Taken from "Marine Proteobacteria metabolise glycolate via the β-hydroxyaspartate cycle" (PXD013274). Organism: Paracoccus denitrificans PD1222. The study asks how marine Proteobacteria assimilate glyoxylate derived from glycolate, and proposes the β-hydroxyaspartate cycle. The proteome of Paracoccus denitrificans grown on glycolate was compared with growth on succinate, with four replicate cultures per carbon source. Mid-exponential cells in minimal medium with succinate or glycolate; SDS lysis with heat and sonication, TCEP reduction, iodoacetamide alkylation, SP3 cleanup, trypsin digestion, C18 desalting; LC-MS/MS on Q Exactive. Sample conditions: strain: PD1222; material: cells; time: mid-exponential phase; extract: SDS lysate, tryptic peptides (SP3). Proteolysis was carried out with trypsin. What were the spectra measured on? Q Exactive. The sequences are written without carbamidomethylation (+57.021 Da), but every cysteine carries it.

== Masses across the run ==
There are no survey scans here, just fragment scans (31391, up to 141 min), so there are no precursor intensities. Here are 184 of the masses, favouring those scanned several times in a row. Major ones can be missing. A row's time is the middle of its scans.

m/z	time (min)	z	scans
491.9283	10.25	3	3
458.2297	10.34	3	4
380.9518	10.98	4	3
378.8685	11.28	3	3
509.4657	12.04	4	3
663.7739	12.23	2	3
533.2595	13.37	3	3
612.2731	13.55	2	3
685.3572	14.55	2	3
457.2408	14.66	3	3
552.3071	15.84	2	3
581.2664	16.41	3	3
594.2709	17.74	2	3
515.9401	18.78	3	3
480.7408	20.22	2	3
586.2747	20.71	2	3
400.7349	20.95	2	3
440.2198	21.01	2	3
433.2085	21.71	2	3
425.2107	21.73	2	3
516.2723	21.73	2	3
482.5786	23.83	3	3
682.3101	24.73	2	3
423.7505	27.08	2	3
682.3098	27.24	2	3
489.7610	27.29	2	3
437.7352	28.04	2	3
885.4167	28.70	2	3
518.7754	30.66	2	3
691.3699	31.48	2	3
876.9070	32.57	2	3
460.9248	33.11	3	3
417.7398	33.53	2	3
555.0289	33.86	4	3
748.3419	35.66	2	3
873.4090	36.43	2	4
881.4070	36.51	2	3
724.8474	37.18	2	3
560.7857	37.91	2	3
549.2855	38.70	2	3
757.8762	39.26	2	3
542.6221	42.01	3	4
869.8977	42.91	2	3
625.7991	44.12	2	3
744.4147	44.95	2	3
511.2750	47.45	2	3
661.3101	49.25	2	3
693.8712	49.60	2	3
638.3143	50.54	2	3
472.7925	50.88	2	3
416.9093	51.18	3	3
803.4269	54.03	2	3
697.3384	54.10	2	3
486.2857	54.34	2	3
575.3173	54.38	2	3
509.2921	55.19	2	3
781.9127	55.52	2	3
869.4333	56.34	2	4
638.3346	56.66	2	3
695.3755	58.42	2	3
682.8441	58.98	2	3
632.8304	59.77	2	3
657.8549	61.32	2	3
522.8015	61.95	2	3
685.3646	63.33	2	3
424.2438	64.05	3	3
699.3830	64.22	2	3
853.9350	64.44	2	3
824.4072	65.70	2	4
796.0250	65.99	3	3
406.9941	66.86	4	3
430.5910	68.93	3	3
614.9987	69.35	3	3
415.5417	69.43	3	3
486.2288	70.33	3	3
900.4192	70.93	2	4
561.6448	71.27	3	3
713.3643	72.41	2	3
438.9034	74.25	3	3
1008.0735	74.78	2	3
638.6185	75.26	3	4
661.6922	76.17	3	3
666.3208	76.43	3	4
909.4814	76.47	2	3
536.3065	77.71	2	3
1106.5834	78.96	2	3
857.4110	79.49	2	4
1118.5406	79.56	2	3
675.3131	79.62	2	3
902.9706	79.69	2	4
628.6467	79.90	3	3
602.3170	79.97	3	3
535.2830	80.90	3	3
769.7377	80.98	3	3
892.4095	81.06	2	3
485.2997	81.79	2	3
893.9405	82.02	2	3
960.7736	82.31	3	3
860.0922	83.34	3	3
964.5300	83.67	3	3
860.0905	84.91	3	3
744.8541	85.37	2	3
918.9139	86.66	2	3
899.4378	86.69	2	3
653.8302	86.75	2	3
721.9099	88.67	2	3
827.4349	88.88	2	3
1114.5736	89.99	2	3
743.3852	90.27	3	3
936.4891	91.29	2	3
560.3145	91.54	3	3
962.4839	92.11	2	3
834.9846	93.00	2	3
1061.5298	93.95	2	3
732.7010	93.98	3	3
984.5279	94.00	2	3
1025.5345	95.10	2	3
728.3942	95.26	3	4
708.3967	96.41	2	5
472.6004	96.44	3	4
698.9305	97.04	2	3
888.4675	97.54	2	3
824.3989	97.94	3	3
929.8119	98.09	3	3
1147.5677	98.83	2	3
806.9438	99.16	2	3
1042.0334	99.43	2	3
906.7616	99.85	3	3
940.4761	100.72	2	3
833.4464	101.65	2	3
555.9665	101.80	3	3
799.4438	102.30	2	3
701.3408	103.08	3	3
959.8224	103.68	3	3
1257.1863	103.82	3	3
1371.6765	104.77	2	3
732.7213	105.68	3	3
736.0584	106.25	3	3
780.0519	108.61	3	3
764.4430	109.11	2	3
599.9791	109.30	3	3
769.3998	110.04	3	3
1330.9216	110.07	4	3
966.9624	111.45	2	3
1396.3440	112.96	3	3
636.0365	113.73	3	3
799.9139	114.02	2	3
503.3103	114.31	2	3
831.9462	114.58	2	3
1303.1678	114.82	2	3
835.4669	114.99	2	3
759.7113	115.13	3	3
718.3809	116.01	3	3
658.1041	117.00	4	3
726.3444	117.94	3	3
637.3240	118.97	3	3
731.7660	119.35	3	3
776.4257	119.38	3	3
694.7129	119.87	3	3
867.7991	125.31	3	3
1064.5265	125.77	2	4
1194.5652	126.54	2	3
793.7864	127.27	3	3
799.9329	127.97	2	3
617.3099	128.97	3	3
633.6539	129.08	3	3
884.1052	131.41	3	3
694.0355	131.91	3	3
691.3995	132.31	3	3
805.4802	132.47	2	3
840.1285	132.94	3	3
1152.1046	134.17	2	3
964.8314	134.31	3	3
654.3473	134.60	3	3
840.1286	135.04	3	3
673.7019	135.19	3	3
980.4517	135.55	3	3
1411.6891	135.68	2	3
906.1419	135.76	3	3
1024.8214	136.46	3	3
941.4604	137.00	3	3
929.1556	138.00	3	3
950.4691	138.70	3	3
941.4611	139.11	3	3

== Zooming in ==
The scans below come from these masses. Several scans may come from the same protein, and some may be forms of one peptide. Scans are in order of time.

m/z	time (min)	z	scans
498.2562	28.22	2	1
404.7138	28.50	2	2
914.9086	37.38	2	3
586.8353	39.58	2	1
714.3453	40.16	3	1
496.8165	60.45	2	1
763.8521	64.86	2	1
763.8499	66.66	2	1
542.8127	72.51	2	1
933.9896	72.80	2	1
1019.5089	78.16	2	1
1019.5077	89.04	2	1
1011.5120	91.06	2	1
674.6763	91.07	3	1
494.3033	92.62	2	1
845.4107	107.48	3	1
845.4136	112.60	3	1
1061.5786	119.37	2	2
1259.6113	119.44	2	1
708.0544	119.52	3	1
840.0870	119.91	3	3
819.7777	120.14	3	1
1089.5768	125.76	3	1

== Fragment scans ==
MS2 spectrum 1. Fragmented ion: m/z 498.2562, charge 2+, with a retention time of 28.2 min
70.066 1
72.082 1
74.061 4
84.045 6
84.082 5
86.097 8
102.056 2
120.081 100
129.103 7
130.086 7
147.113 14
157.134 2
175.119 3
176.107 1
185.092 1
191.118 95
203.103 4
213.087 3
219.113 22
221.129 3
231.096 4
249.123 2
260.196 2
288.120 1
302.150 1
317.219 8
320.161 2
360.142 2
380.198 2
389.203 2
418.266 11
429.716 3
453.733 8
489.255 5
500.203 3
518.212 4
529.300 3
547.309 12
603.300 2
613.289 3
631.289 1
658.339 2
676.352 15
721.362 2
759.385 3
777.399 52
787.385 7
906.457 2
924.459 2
Top hit: AFTEETGIK (confident, 99%)
Ion assignments: immonium T = 74.061 | immonium E-H2O = 84.045 | immonium K-NH3 = 84.082 | immonium L/I = 86.097 | immonium E = 102.056 | immonium F = 120.081 | y1-H2O = 129.103 | y1-NH3 = 130.086 | y1 = 147.113 | a2 = 191.118 | internal TE-CO = 203.103 | internal TE-H2O = 213.087 | b2 = 219.113 | internal FT-CO = 221.129 | internal TE = 231.096 | internal FT = 249.123 | y2 = 260.196 | internal ETG = 288.120 | b3-H2O = 302.150 | y3 = 317.219 | b3 = 320.161 | internal TEE = 360.142 | y7-H2O^2 = 380.198 | y7^2 = 389.203 | y4 = 418.266 | y8-H2O^2 = 453.733 | parent-H2O^2 = 489.255 | y5-H2O = 529.300 | y5 = 547.309 | y6-H2O = 658.339 | y6 = 676.352 | y7-H2O = 759.385 | y7 = 777.399 | y8-H2O = 906.457 | y8 = 924.459

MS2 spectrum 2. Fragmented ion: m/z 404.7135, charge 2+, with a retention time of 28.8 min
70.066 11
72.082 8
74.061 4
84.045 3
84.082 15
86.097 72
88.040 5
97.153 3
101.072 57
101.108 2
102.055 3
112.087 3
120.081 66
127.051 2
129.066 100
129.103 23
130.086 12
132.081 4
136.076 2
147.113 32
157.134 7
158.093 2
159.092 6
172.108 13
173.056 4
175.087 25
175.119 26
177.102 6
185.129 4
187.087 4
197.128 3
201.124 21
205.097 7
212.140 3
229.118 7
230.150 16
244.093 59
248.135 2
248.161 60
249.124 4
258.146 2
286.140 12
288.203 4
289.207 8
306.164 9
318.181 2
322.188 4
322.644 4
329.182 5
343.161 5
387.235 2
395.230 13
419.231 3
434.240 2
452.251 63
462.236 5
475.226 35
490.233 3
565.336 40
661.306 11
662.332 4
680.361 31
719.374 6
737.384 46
Top hit: AGDLGFTK (confident, 99%)
Ion assignments: immonium T = 74.061 | immonium K-NH3 = 84.082 | immonium L/I = 86.097 | immonium D = 88.040 | a2 = 101.072 | immonium K = 101.108 | immonium F = 120.081 | b2 = 129.066 | y1-H2O = 129.103 | y1-NH3 = 130.086 | y1 = 147.113 | internal GD = 173.056 | internal GF-CO = 177.102 | internal DL-CO = 201.124 | internal GF = 205.097 | internal DL = 229.118 | y2-H2O = 230.150 | b3 = 244.093 | y2 = 248.161 | internal FT = 249.124 | internal GDL = 286.140 | internal LGF = 318.181 | internal GDLG = 343.161 | y3 = 395.230 | internal LGFT = 419.231 | y4-H2O = 434.240 | y4 = 452.251 | y5 = 565.336 | y6 = 680.361 | y7-H2O = 719.374 | y7 = 737.384

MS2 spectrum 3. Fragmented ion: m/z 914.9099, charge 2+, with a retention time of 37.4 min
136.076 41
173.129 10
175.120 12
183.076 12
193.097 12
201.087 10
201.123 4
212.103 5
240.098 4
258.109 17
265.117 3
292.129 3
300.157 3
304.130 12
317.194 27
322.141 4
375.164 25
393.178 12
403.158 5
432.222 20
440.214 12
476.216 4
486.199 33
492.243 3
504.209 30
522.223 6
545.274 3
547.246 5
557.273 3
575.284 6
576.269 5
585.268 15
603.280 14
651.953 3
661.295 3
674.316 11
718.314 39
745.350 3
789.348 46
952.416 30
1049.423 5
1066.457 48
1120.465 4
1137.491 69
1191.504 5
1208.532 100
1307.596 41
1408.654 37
Top hit: EAGYTVAANYAGNDDAAR (confident, 99%)
Ion assignments: immonium Y = 136.076 | internal TV-CO = 173.129 | y1 = 175.120 | b2-H2O = 183.076 | b2 = 201.087 | internal TV = 201.123 | b3-H2O = 240.098 | b3 = 258.109 | internal YT = 265.117 | internal AGY = 292.129 | internal GYT-H2O = 304.130 | y3 = 317.194 | internal GYT = 322.141 | internal AGYT = 393.178 | b4-H2O = 403.158 | y4 = 432.222 | b5-H2O = 504.209 | b5 = 522.223 | y5 = 547.246 | b6-H2O = 603.280 | y6 = 661.295 | b7-H2O = 674.316 | y7 = 718.314 | b8-H2O = 745.350 | y8 = 789.348 | y9 = 952.416 | y10-NH3 = 1049.423 | y10 = 1066.457 | y11-NH3 = 1120.465 | y11 = 1137.491 | y12-NH3 = 1191.504 | y12 = 1208.532 | y13 = 1307.596 | y14 = 1408.654

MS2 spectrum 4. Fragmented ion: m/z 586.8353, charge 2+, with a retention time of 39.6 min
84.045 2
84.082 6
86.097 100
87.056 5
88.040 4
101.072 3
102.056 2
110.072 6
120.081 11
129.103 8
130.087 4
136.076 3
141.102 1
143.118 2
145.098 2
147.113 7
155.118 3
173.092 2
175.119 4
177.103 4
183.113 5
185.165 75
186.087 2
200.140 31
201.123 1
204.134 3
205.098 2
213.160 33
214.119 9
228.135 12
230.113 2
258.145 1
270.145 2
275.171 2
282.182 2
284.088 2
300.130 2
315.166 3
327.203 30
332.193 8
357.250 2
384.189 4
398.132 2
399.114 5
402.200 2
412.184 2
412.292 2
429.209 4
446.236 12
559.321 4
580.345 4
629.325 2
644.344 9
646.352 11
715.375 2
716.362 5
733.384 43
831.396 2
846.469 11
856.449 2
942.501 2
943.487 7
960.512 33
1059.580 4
Top hit: IVNISSINGQK (confident, 99%)
Ion assignments: immonium Q-NH3 = 84.045 | immonium K-NH3 = 84.082 | immonium L/I = 86.097 | immonium N = 87.056 | immonium Q = 101.072 | y1-H2O = 129.103 | y1-NH3 = 130.087 | y1 = 147.113 | internal IS-H2O = 183.113 | a2 = 185.165 | internal GQ = 186.087 | internal NI-CO = 200.140 | internal IS = 201.123 | b2 = 213.160 | internal VN = 214.119 | internal NI = 228.135 | y2-NH3 = 258.145 | y2 = 275.171 | internal NGQ = 300.130 | y3-NH3 = 315.166 | b3 = 327.203 | y3 = 332.193 | internal NISS = 402.200 | y4-NH3 = 429.209 | y4 = 446.236 | y5 = 559.321 | y6-NH3 = 629.325 | y6 = 646.352 | y7-H2O = 715.375 | y7-NH3 = 716.362 | y7 = 733.384 | y8 = 846.469 | y9-H2O = 942.501 | y9-NH3 = 943.487 | y9 = 960.512 | y10 = 1059.580

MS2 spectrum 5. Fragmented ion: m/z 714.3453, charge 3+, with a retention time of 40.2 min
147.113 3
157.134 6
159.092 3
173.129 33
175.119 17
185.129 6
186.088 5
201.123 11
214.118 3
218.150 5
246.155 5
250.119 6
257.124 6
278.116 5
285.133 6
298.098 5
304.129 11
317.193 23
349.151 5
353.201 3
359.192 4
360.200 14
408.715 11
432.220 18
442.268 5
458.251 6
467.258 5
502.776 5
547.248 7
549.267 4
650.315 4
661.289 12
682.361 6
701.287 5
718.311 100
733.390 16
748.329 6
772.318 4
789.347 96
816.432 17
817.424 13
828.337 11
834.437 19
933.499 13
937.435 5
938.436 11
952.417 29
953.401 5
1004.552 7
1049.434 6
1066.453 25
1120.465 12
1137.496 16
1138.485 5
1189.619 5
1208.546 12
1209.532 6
Against scan 3, the neutral mass is about 312.21 Da heavier. The peaks in common include that scan's y5, y6, y7, y8, y9, y10, y11 and y12. Shifted by that mass: scan 3's b5 to 834.437 (b8 here).
Top hit: ALKEAGYTVAANYAGNDDAAR (confident, 99%)
Ion assignments: a2 = 157.134 | internal TV-CO = 173.129 | y1 = 175.119 | b2 = 185.129 | internal AN = 186.088 | internal TV = 201.123 | y2 = 246.155 | internal NY-CO = 250.119 | internal AAN = 257.124 | internal NY = 278.116 | y3 = 317.193 | internal ANY = 349.151 | b8-H2O^2 = 408.715 | y4 = 432.220 | b4 = 442.268 | b9-H2O^2 = 458.251 | b9^2 = 467.258 | b10^2 = 502.776 | y5 = 547.248 | y6 = 661.289 | y7-NH3 = 701.287 | y7 = 718.311 | b7 = 733.390 | y8-NH3 = 772.318 | y8 = 789.347 | b8-H2O = 816.432 | b8-NH3 = 817.424 | b8 = 834.437 | b9 = 933.499 | y9 = 952.417 | b10 = 1004.552 | y10-NH3 = 1049.434 | y10 = 1066.453 | y11-NH3 = 1120.465 | y11 = 1137.496 | b12 = 1189.619 | y12 = 1208.546

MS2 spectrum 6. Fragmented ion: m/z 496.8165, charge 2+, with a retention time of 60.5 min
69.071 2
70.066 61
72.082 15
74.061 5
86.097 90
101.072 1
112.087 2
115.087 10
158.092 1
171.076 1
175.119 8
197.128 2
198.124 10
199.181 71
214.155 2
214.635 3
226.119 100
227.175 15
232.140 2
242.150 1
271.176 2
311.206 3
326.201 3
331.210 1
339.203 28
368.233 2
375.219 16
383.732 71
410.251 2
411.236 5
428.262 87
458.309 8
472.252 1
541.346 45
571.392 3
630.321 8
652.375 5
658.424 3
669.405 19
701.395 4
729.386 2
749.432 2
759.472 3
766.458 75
Top hit: IIPQIPVGR (confident, 99%)
Ion assignments: immonium P = 70.066 | immonium V = 72.082 | immonium L/I = 86.097 | immonium Q = 101.072 | immonium R-NH3 = 112.087 | y1-NH3 = 158.092 | y1 = 175.119 | internal PV = 197.128 | internal PQ-CO = 198.124 | a2 = 199.181 | internal QI-CO = 214.155 | y4^2 = 214.635 | internal PQ = 226.119 | b2 = 227.175 | y2 = 232.140 | internal QI = 242.150 | y5^2 = 271.176 | y3 = 331.210 | internal IPQ = 339.203 | y7-NH3^2 = 375.219 | y7^2 = 383.732 | y4-H2O = 410.251 | y4-NH3 = 411.236 | y4 = 428.262 | y5 = 541.346 | y6-NH3 = 652.375 | y6 = 669.405 | y7-NH3 = 749.432 | y7 = 766.458

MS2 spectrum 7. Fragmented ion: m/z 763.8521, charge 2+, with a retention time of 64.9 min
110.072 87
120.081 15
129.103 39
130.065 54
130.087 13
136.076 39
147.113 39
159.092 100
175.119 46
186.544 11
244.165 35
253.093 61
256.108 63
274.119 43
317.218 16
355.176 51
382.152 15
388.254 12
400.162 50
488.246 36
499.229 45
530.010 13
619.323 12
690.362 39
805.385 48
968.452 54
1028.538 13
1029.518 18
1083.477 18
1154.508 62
Top hit: WSVADYDACAAGIK (confident, 99%)
Ion assignments: y1-H2O = 129.103 | y1-NH3 = 130.087 | immonium Y = 136.076 | y1 = 147.113 | immonium W = 159.092 | b2-H2O = 256.108 | b2 = 274.119 | y3 = 317.218 | b3-H2O = 355.176 | y4 = 388.254 | y6 = 619.323 | y7 = 690.362 | y8 = 805.385 | y9 = 968.452 | y10 = 1083.477 | y11 = 1154.508

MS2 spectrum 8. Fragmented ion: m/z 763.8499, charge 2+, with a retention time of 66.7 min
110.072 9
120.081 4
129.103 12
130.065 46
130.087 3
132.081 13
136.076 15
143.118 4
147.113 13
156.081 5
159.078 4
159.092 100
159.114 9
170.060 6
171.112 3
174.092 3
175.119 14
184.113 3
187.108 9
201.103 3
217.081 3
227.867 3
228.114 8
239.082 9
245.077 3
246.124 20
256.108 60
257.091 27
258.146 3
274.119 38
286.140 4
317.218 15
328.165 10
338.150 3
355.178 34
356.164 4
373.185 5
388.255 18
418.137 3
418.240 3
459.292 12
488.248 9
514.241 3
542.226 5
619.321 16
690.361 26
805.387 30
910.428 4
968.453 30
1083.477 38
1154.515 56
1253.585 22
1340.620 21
The same precursor as scan 7, but 2 min later. Shared peaks include that scan's y3, y4, y6, y7, y8, y9, y10 and y11.
Top hit: WSVADYDACAAGIK (confident, 99%)
Ion assignments: y1-H2O = 129.103 | y1-NH3 = 130.087 | immonium Y = 136.076 | internal VA-CO = 143.118 | y1 = 147.113 | immonium W = 159.092 | internal SV-CO = 159.114 | internal VA = 171.112 | internal SV = 187.108 | a2 = 246.124 | b2-H2O = 256.108 | internal SVA = 258.146 | b2 = 274.119 | internal VAD = 286.140 | y3 = 317.218 | b3-H2O = 355.178 | b3 = 373.185 | y4 = 388.255 | internal DACA = 418.137 | y5 = 459.292 | y6 = 619.321 | y7 = 690.361 | y8 = 805.387 | y9 = 968.453 | y10 = 1083.477 | y11 = 1154.515 | y12 = 1253.585 | y13 = 1340.620

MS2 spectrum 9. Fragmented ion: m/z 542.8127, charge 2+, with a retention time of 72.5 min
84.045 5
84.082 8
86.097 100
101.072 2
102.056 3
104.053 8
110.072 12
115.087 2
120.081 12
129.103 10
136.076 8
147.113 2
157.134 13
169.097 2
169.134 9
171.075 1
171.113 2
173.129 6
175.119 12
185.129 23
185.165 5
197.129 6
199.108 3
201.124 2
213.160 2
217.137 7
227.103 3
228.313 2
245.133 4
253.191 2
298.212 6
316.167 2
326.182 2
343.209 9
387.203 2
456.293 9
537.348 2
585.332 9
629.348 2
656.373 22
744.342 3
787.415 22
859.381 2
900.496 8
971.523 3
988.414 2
Top hit: LAIMAELPAR (confident, 99%)
Ion assignments: immonium E-H2O = 84.045 | immonium L/I = 86.097 | immonium E = 102.056 | immonium M = 104.053 | a2 = 157.134 | internal PA = 169.097 | y1 = 175.119 | b2 = 185.129 | internal IM-CO = 217.137 | internal IM = 245.133 | b3 = 298.212 | internal AIM = 316.167 | y3-NH3 = 326.182 | y3 = 343.209 | internal AIMA = 387.203 | y4 = 456.293 | y5 = 585.332 | y6 = 656.373 | y7 = 787.415 | y8 = 900.496 | y9 = 971.523

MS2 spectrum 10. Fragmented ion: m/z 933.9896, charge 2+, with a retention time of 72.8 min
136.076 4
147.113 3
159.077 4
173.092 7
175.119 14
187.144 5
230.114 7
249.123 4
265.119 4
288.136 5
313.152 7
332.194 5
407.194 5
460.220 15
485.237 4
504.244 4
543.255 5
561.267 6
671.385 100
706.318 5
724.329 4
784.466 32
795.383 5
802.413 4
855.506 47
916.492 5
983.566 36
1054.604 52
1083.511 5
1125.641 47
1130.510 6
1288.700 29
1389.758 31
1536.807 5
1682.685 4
Top hit: TAGTFTYAAQALPGATVAR (confident, 99%)
Ion assignments: immonium Y = 136.076 | internal GT = 159.077 | b2 = 173.092 | y1 = 175.119 | b3 = 230.114 | internal TF = 249.123 | internal TY = 265.119 | b4-H2O = 313.152 | internal GTFT = 407.194 | b5-H2O = 460.220 | b6-H2O = 561.267 | y7 = 671.385 | b7-H2O = 724.329 | y8 = 784.466 | y9 = 855.506 | y10 = 983.566 | y11 = 1054.604 | b11 = 1083.511 | y12 = 1125.641 | y13 = 1288.700 | y14 = 1389.758 | y15 = 1536.807

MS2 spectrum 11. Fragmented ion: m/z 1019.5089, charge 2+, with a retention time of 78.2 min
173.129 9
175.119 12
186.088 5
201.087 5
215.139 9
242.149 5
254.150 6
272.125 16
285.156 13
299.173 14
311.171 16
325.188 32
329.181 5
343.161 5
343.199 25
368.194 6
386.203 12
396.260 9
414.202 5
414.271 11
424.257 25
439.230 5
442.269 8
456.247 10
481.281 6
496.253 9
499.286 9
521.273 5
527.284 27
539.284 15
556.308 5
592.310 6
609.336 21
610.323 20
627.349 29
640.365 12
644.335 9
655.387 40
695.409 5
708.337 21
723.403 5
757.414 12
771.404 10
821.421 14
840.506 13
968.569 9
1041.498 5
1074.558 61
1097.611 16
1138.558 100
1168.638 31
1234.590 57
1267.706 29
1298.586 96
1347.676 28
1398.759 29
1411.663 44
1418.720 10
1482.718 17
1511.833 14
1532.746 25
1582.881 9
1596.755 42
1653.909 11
Top hit: AGITVNAICPGYIGTEM(ox)VR (confident, 99%)
Ion assignments: y1 = 175.119 | internal NA = 186.088 | internal IT = 215.139 | b3 = 242.149 | internal VNA = 285.156 | internal NAI = 299.173 | b4-H2O = 325.188 | b4 = 343.199 | internal TVNA = 386.203 | a5 = 414.271 | b5-H2O = 424.257 | b5 = 442.269 | b6-NH3 = 539.284 | b6 = 556.308 | b7-H2O = 609.336 | b7-NH3 = 610.323 | b7 = 627.349 | y6-CH4SO = 644.335 | y6 = 708.337 | b8-NH3 = 723.403 | y7 = 821.421 | y9 = 1041.498 | y10-CH4SO = 1074.558 | y10 = 1138.558 | y11-CH4SO = 1234.590 | y11 = 1298.586 | y12-CH4SO = 1347.676 | y12 = 1411.663 | y13-CH4SO = 1418.720 | y13 = 1482.718 | y14 = 1596.755

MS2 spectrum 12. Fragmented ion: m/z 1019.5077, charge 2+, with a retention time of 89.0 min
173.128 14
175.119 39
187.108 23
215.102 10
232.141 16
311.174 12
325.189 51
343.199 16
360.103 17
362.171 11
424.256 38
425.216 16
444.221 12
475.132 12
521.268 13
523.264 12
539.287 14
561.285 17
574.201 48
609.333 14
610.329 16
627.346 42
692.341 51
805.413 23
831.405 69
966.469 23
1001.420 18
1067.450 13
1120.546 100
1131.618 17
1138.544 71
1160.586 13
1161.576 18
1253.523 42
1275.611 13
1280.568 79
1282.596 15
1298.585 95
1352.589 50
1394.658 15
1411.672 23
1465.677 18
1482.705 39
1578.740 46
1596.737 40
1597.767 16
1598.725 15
Same precursor as scan 11, but 11 min later. A modification may sit on another residue here, which would move the fragments between the two sites. The peaks in common include scan 11's b4, b7, y1, y10, y11, y12, y13 and y14.
Top hit: AGITVNAICP(ox)GYIGTEMVR (fairly confident, 90%) or AGITVNAICPGYIGTEM(ox)VR (doubtful, 5%)
These differ only in where the modification sits.
Ion assignments under the best match: y1 = 175.119 | b4-H2O = 325.189 | b4 = 343.199 | b5-H2O = 424.256 | b6-NH3 = 539.287 | b7-H2O = 609.333 | b7-NH3 = 610.329 | b7 = 627.346 | y6 = 692.341 | y7 = 805.413 | y10-H2O = 1120.546 | y10 = 1138.544 | y11-H2O = 1280.568 | y11 = 1298.585 | y12-NH3 = 1394.658 | y12 = 1411.672 | y13-NH3 = 1465.677 | y13 = 1482.705 | y14-H2O = 1578.740 | y14 = 1596.737
Looks chimeric with: DVDDEIVDADFEDLGEDK (2+, m/z 1019.93): b2 = 215.102 | y5 = 561.285 | b5 = 574.201 | y9 = 1067.450 | y11 = 1253.523 | y12 = 1352.589

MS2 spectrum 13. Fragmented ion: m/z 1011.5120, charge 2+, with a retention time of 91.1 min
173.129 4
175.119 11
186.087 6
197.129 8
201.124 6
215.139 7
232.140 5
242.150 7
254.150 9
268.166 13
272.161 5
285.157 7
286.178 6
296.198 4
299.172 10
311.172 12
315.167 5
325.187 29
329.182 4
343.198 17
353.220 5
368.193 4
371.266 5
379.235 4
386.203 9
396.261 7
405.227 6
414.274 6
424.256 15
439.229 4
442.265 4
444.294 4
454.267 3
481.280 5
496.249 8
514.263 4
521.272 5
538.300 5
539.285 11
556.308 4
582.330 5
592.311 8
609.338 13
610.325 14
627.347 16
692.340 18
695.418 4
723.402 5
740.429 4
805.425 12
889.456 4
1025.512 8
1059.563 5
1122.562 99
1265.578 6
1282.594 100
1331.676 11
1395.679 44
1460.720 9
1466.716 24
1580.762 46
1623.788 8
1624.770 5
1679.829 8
Relative to scan 12, the neutral mass is about 15.99 Da lighter. The peaks in common include scan 12's b4, b7, y1, y6 and y7. Shifted by that mass: scan 12's y10 to 1122.562, y11 to 1282.594, y12 to 1395.679, y13 to 1466.716, y14 to 1580.762.
Top hit: AGITVNAICPGYIGTEMVR (confident, 99%)
Ion assignments: internal TV-CO = 173.129 | y1 = 175.119 | internal NA = 186.087 | internal IT-H2O = 197.129 | internal TV = 201.124 | internal IT = 215.139 | b3 = 242.150 | internal GIT-H2O = 254.150 | internal GIT = 272.161 | internal VNA = 285.157 | internal NAI = 299.172 | internal TVN = 315.167 | b4-H2O = 325.187 | b4 = 343.198 | internal TVNA = 386.203 | y3 = 405.227 | a5 = 414.274 | b5-H2O = 424.256 | b5 = 442.265 | b6-H2O = 538.300 | b6-NH3 = 539.285 | b6 = 556.308 | b7-H2O = 609.338 | b7-NH3 = 610.325 | b7 = 627.347 | y6 = 692.340 | b8-NH3 = 723.402 | b8 = 740.429 | y7 = 805.425 | y9 = 1025.512 | y10 = 1122.562 | y11-NH3 = 1265.578 | y11 = 1282.594 | y12 = 1395.679 | y13 = 1466.716 | y14 = 1580.762 | y15 = 1679.829

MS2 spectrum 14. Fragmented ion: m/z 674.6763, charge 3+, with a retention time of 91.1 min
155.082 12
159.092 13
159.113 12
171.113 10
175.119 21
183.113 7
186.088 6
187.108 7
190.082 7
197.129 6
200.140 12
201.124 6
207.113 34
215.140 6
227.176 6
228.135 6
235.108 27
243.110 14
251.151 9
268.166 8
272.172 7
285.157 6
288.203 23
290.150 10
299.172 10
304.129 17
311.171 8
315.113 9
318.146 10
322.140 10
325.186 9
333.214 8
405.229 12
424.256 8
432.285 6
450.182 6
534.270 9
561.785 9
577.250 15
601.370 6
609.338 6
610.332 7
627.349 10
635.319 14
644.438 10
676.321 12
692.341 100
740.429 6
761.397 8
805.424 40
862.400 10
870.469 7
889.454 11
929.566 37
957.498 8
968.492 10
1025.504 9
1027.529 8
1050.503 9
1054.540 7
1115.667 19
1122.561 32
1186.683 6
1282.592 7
Same neutral mass as scan 13, in a different charge state and at about the same time. Recurring here: scan 13's b8, y1, y3, y6, y7, y9, y10 and y11.
Top hit: AGITVNAICPGYIGTEMVR (confident, 99%)
Ion assignments: y1 = 175.119 | internal VNA = 285.157 | internal NAI = 299.172 | internal CPG = 315.113 | internal PGY = 318.146 | b4-H2O = 325.186 | y3 = 405.229 | b5-H2O = 424.256 | y4 = 534.270 | y10^2 = 561.785 | b7-H2O = 609.338 | b7 = 627.349 | y5 = 635.319 | y6 = 692.341 | b8 = 740.429 | y7 = 805.424 | y8 = 968.492 | y9 = 1025.504 | b11 = 1054.540 | y10 = 1122.561 | y11 = 1282.592
Looks chimeric with: YASVGDIIVVSVK (2+, m/z 675.39): b2 = 235.108 | b3 = 322.140 | y3 = 333.214 | y4 = 432.285 | y6 = 644.438 | y9 = 929.566 | y11 = 1115.667

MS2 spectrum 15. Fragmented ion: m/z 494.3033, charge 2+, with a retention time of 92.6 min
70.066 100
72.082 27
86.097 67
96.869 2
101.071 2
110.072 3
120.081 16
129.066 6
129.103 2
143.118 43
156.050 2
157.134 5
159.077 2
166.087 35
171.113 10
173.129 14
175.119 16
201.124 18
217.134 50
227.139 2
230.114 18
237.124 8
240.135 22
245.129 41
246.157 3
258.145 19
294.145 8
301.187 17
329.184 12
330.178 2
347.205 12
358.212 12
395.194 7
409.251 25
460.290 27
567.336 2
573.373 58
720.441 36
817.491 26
Top hit: GLPFLLTAR (confident, 99%)
Ion assignments: immonium P = 70.066 | immonium L/I = 86.097 | immonium F = 120.081 | a2 = 143.118 | b2 = 171.113 | y1 = 175.119 | internal PF-CO = 217.134 | internal PF = 245.129 | y2 = 246.157 | y3-NH3 = 330.178 | y3 = 347.205 | internal LPF = 358.212 | y7^2 = 409.251 | y4 = 460.290 | y5 = 573.373 | y6 = 720.441 | y7 = 817.491

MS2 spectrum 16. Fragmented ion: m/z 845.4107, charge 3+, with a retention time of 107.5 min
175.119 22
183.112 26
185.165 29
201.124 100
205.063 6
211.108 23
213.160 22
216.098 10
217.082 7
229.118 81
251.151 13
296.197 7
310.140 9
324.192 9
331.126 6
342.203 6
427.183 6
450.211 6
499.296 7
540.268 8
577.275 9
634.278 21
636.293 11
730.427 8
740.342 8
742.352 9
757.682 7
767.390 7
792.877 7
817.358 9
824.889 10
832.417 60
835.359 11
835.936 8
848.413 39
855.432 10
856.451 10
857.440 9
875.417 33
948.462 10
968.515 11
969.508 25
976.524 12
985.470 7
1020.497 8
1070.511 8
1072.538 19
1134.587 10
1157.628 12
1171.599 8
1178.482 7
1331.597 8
Top hit: EVIDTNLTGLFNM(ox)THPVWSGMR (fairly confident, 90%)
Ion assignments: y1 = 175.119 | internal VI-CO = 185.165 | a2 = 201.124 | b2-H2O = 211.108 | internal VI = 213.160 | internal TN = 216.098 | internal DT = 217.082 | b2 = 229.118 | y5-NH3^2 = 310.140 | b3-H2O = 324.192 | internal DTN = 331.126 | b3 = 342.203 | y4 = 450.211 | b5-H2O = 540.268 | y5 = 636.293 | b7-H2O = 767.390 | y14^2 = 824.889 | y7 = 832.417 | y15^2 = 875.417 | y9 = 1070.511 | y11 = 1331.597

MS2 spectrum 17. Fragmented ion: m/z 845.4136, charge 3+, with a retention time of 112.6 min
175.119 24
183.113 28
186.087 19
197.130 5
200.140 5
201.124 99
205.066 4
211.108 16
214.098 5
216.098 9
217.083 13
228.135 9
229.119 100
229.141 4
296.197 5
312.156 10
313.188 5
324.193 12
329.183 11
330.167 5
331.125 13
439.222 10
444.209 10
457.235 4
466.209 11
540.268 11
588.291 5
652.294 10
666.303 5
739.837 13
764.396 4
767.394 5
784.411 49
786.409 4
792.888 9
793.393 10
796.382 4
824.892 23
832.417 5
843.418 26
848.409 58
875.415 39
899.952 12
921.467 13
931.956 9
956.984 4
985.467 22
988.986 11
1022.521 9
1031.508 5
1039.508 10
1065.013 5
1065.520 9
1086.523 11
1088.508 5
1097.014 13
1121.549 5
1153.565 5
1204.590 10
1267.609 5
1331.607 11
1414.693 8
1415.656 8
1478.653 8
Same precursor as scan 16, but 5 min later. A modification may sit on another residue here, which would move the fragments between the two sites. The peaks in common include scan 16's b2, y1, y11, y14^2 and y15^2.
Top hit: EVIDTNLTGLFNMTHPVWSGM(ox)R (confident, 99%)
Ion assignments: y1 = 175.119 | internal PV = 197.130 | internal NL-CO = 200.140 | a2 = 201.124 | internal GM(ox) = 205.066 | b2-H2O = 211.108 | internal TN = 216.098 | internal DT = 217.083 | internal NL = 228.135 | b2 = 229.119 | internal IDT-H2O = 312.156 | b3-H2O = 324.193 | internal TNL = 329.183 | internal IDT = 330.167 | internal DTN = 331.125 | b4-H2O = 439.222 | internal IDTN = 444.209 | b4 = 457.235 | y4 = 466.209 | b5-H2O = 540.268 | y5-CH4SO = 588.291 | y5 = 652.294 | y11^2 = 666.303 | y12^2 = 739.837 | b7-H2O = 767.394 | y7-CH4SO = 784.411 | y14-CH4SO^2 = 792.888 | y14-CH4SO^2 iso1 = 793.393 | y13^2 = 796.382 | y14^2 = 824.892 | y15-CH4SO^2 = 843.418 | y7 = 848.409 | y15^2 = 875.415 | y8-CH4SO = 921.467 | y16^2 = 931.956 | y17-CH4SO^2 = 956.984 | y8 = 985.467 | y17^2 = 988.986 | y9-CH4SO = 1022.521 | y18^2 = 1039.508 | y19-CH4SO^2 = 1065.013 | y19-CH4SO^2 iso1 = 1065.520 | y9 = 1086.523 | y19-NH3^2 = 1088.508 | y19^2 = 1097.014 | y20^2 = 1153.565 | parent^2 = 1267.609 | y11 = 1331.607 | y12 = 1478.653

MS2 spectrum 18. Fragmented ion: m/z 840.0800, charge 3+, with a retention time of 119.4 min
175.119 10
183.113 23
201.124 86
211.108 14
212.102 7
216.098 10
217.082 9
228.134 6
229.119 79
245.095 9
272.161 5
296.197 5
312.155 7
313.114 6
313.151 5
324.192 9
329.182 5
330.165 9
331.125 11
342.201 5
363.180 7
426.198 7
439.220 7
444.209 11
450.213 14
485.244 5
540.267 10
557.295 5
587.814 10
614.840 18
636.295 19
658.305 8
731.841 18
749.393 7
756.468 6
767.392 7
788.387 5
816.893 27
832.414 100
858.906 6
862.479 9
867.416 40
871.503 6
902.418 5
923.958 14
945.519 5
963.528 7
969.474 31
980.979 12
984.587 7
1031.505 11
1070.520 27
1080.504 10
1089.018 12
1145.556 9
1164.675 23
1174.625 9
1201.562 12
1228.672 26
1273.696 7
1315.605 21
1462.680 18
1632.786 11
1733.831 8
Compared with scan 16, this peptide measures about 15.99 Da lighter. Recurring here: scan 16's b2, b3, y1, y4, y5, y7 and y9. Moved by the same mass, divided by the ion's charge: scan 16's y11 to 1315.605, y14^2 to 816.893, y15^2 to 867.416.
Top hit: EVIDTNLTGLFNMTHPVWSGMR (confident, 99%)
Ion assignments: y1 = 175.119 | a2 = 201.124 | b2-H2O = 211.108 | internal TN = 216.098 | internal DT = 217.082 | internal NL = 228.134 | b2 = 229.119 | internal LTG = 272.161 | internal IDT-H2O = 312.155 | internal DTN-H2O = 313.114 | b3-H2O = 324.192 | internal TNL = 329.182 | internal IDT = 330.165 | internal DTN = 331.125 | b3 = 342.201 | y3 = 363.180 | b4-H2O = 439.220 | internal IDTN = 444.209 | y4 = 450.213 | y8^2 = 485.244 | b5-H2O = 540.267 | y5 = 636.295 | y11^2 = 658.305 | y12^2 = 731.841 | b7-H2O = 767.392 | y13^2 = 788.387 | y14^2 = 816.893 | y7 = 832.414 | y15-NH3^2 = 858.906 | y15^2 = 867.416 | y16^2 = 923.958 | y8 = 969.474 | y17^2 = 980.979 | y18^2 = 1031.505 | y9 = 1070.520 | y19-NH3^2 = 1080.504 | y19^2 = 1089.018 | y20^2 = 1145.556 | y10 = 1201.562 | y11 = 1315.605 | y12 = 1462.680 | y14 = 1632.786 | y15 = 1733.831
Looks chimeric with: NGIHIVDLTQTVPM(ox)LDAALQVVR (3+, m/z 840.46): b7 = 749.393 | y7 = 756.468 | b8 = 862.479 | y8 = 871.503 | b9 = 963.528 | y9 = 984.587 | y11 = 1228.672

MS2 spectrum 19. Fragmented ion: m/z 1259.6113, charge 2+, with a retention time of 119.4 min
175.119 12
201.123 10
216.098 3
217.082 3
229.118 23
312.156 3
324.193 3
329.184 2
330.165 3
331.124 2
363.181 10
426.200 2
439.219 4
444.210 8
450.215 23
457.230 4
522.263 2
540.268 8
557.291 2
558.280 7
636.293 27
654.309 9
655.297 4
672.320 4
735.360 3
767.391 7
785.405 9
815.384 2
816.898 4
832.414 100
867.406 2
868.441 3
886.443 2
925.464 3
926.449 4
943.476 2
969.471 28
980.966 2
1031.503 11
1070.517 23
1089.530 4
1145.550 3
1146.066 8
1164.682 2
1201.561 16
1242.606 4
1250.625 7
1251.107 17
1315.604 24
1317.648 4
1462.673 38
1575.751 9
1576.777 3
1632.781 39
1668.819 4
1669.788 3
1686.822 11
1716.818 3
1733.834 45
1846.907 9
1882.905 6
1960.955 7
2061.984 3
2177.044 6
The same neutral mass as scan 18, in a different charge state and at about the same time. The peaks in common include that scan's y12, y14, y14^2, y15, y15^2, y17^2, y18^2 and y20^2.
Top hit: EVIDTNLTGLFNMTHPVWSGMR (confident, 99%)
Ion assignments: y1 = 175.119 | a2 = 201.123 | internal TN = 216.098 | internal DT = 217.082 | b2 = 229.118 | internal IDT-H2O = 312.156 | b3-H2O = 324.193 | internal TNL = 329.184 | internal IDT = 330.165 | internal DTN = 331.124 | y3 = 363.181 | b4-H2O = 439.219 | internal IDTN = 444.210 | y4 = 450.215 | b4 = 457.230 | b5-H2O = 540.268 | b5 = 558.280 | y5 = 636.293 | b6-H2O = 654.309 | b6-NH3 = 655.297 | b6 = 672.320 | y6 = 735.360 | b7-H2O = 767.391 | b7 = 785.405 | y7-NH3 = 815.384 | y14^2 = 816.898 | y7 = 832.414 | y15^2 = 867.406 | b8-H2O = 868.441 | b8 = 886.443 | b9-H2O = 925.464 | b9-NH3 = 926.449 | b9 = 943.476 | y8 = 969.471 | y17^2 = 980.966 | y18^2 = 1031.503 | y9 = 1070.517 | y20^2 = 1145.550 | y10 = 1201.561 | parent-H2O^2 = 1250.625 | parent-NH3^2 = 1251.107 | y11 = 1315.604 | y12 = 1462.673 | y13 = 1575.751 | y14 = 1632.781 | b15-H2O = 1668.819 | b15-NH3 = 1669.788 | b15 = 1686.822 | y15-NH3 = 1716.818 | y15 = 1733.834 | y16 = 1846.907 | y17 = 1960.955 | y18 = 2061.984 | y19 = 2177.044

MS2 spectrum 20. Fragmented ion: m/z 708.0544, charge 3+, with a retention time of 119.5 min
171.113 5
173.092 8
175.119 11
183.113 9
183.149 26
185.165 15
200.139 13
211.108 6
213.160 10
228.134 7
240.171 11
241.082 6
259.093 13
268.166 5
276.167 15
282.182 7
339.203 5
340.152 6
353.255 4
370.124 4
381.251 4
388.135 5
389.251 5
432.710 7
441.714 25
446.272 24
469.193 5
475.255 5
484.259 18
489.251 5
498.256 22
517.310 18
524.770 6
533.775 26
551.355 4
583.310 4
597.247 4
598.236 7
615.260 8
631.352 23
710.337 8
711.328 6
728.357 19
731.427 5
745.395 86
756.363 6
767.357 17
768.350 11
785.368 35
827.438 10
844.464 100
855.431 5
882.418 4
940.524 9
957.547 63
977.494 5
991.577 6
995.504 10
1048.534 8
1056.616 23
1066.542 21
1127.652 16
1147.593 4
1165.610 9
Top hit: QVEEELGPIAVLVNNAGITR (confident, 99%)
Ion assignments: internal LG = 171.113 | y1 = 175.119 | internal VL-CO = 185.165 | a2 = 200.139 | b2-NH3 = 211.108 | internal VL = 213.160 | b2 = 228.134 | internal EE-H2O = 241.082 | internal EE = 259.093 | internal LGP = 268.166 | y2 = 276.167 | internal PIA = 282.182 | internal GPIA = 339.203 | b3-NH3 = 340.152 | internal EEE-H2O = 370.124 | internal LGPI = 381.251 | internal EEE = 388.135 | y3 = 389.251 | y4 = 446.272 | b4-NH3 = 469.193 | y5 = 517.310 | b5-H2O = 597.247 | b5-NH3 = 598.236 | b5 = 615.260 | y6 = 631.352 | b6-H2O = 710.337 | y7 = 745.395 | b7-H2O = 767.357 | b7 = 785.368 | y8-NH3 = 827.438 | y8 = 844.464 | b8 = 882.418 | y9-NH3 = 940.524 | y9 = 957.547 | b9-H2O = 977.494 | b9 = 995.504 | b10-H2O = 1048.534 | y10 = 1056.616 | b10 = 1066.542 | y11 = 1127.652 | b11-H2O = 1147.593 | b11 = 1165.610

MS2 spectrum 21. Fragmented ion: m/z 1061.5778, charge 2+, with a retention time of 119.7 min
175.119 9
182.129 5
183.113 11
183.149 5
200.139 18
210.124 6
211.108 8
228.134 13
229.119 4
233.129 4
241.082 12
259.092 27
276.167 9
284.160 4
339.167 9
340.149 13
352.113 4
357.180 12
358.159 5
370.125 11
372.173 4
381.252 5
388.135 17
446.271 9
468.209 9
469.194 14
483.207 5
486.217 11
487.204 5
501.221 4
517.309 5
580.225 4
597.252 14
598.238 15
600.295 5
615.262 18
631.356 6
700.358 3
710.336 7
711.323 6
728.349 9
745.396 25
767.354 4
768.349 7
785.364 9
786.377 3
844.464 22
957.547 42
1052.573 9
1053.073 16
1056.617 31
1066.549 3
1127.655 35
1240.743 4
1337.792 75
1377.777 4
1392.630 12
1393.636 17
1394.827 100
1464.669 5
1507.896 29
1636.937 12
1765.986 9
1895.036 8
The same neutral mass as scan 20, at another charge and at about the same time. Recurring here: scan 20's y4, y5, y6, y7, y8, y9, y10 and y11.
Top hit: QVEEELGPIAVLVNNAGITR (confident, 99%)
Ion assignments: y1 = 175.119 | a2 = 200.139 | b2-H2O = 210.124 | b2-NH3 = 211.108 | b2 = 228.134 | internal VE = 229.119 | internal EE-H2O = 241.082 | internal EE = 259.092 | y2 = 276.167 | b3-H2O = 339.167 | b3-NH3 = 340.149 | b3 = 357.180 | internal VEE = 358.159 | internal EEE-H2O = 370.125 | internal LGPI = 381.252 | internal EEE = 388.135 | y4 = 446.271 | b4-H2O = 468.209 | b4-NH3 = 469.194 | b4 = 486.217 | internal VEEE = 487.204 | internal EEEL = 501.221 | y5 = 517.309 | b5-H2O = 597.252 | b5-NH3 = 598.238 | b5 = 615.262 | y6 = 631.356 | b6-H2O = 710.336 | b6-NH3 = 711.323 | b6 = 728.349 | y7 = 745.396 | b7-H2O = 767.354 | b7-NH3 = 768.349 | b7 = 785.364 | y8 = 844.464 | y9 = 957.547 | parent-H2O^2 = 1052.573 | parent-NH3^2 = 1053.073 | y10 = 1056.617 | b10 = 1066.549 | y11 = 1127.655 | y12 = 1240.743 | y13 = 1337.792 | b13 = 1377.777 | y14 = 1394.827 | y15 = 1507.896 | y16 = 1636.937 | y17 = 1765.986 | y18 = 1895.036

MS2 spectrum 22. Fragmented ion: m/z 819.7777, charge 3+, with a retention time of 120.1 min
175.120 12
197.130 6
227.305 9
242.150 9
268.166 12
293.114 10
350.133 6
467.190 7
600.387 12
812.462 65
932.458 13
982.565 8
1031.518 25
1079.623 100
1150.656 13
Top hit: LQAFSAAGADVLYAPGLPDLQAIR (fairly confident, 90%)
Ion assignments: y1 = 175.120 | b2 = 242.150 | internal PGL = 268.166 | y5 = 600.387 | y7 = 812.462 | b10 = 932.458 | y9 = 982.565 | b11 = 1031.518 | y10 = 1079.623 | y11 = 1150.656

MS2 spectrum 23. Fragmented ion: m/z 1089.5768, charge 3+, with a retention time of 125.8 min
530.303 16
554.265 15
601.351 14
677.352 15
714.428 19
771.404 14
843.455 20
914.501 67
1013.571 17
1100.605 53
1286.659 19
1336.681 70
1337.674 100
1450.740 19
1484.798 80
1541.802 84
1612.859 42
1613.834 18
Top hit: TVCAAVDKPVNVVMGLAGPTWSVAELAQAGVR (fairly confident, 90%)
Ion assignments: y5 = 530.303 | y6 = 601.351 | b13^2 = 677.352 | y7 = 714.428 | b15^2 = 771.404 | y8 = 843.455 | y9 = 914.501 | y10 = 1013.571 | y11 = 1100.605 | b13-NH3 = 1336.681 | b13-NH3 iso1 = 1337.674 | y14 = 1484.798 | b15 = 1541.802 | y16 = 1612.859

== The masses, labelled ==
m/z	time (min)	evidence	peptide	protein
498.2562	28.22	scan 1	AFTEETGIK	phaB
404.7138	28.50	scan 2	AGDLGFTK	phaB
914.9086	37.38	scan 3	EAGYTVAANYAGNDDAAR	phaB
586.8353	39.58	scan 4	IVNISSINGQK	phaB
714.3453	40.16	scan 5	ALKEAGYTVAANYAGNDDAAR	phaB
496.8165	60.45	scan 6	IIPQIPVGR	a variant or close relative of phaB
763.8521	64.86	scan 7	WSVADYDACAAGIK	phaB
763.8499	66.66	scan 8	WSVADYDACAAGIK	phaB
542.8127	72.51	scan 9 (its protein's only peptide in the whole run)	LAIMAELPAR	DUF1289 domain-containing protein (A1AZC7) (rests on one peptide)
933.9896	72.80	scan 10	TAGTFTYAAQALPGATVAR	Isocitrate lyase/phosphoenolpyruvate mutase family protein (A1B5U2)
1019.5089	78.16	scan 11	AGITVNAICPGYIGTEM(ox)VR	phaB
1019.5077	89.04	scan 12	AGITVNAICP(ox)GYIGTEMVR (site uncertain)	phaB
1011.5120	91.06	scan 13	AGITVNAICPGYIGTEMVR	phaB
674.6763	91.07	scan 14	AGITVNAICPGYIGTEMVR	phaB
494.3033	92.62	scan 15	GLPFLLTAR	Isocitrate lyase/phosphoenolpyruvate mutase family protein (A1B5U2)
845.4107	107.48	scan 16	EVIDTNLTGLFNM(ox)THPVWSGMR	phaB
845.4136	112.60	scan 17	EVIDTNLTGLFNMTHPVWSGM(ox)R	phaB
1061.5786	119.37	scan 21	QVEEELGPIAVLVNNAGITR	phaB
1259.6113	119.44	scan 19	EVIDTNLTGLFNMTHPVWSGMR	phaB
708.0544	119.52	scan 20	QVEEELGPIAVLVNNAGITR	phaB
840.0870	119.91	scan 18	EVIDTNLTGLFNMTHPVWSGMR	phaB
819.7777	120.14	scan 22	LQAFSAAGADVLYAPGLPDLQAIR	Isocitrate lyase/phosphoenolpyruvate mutase family protein (A1B5U2)
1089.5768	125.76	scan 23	TVCAAVDKPVNVVMGLAGPTWSVAELAQAGVR	Isocitrate lyase/phosphoenolpyruvate mutase family protein (A1B5U2)

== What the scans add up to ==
- Scans 1, 2, 3, 4, 5, 6, 7, 8, 11, 12, 13, 14, 16, 17, 18, 19, 20 and 21: 10 peptides of Acetoacetyl-CoA reductase (phaB, P50204) or of its close relatives.
- Scans 10, 15, 22 and 23: 4 peptides of Isocitrate lyase/phosphoenolpyruvate mutase family protein (Pden_2802, A1B5U2). These scans cover residues 145-153, 171-226 and 251-269 of its 278 residues.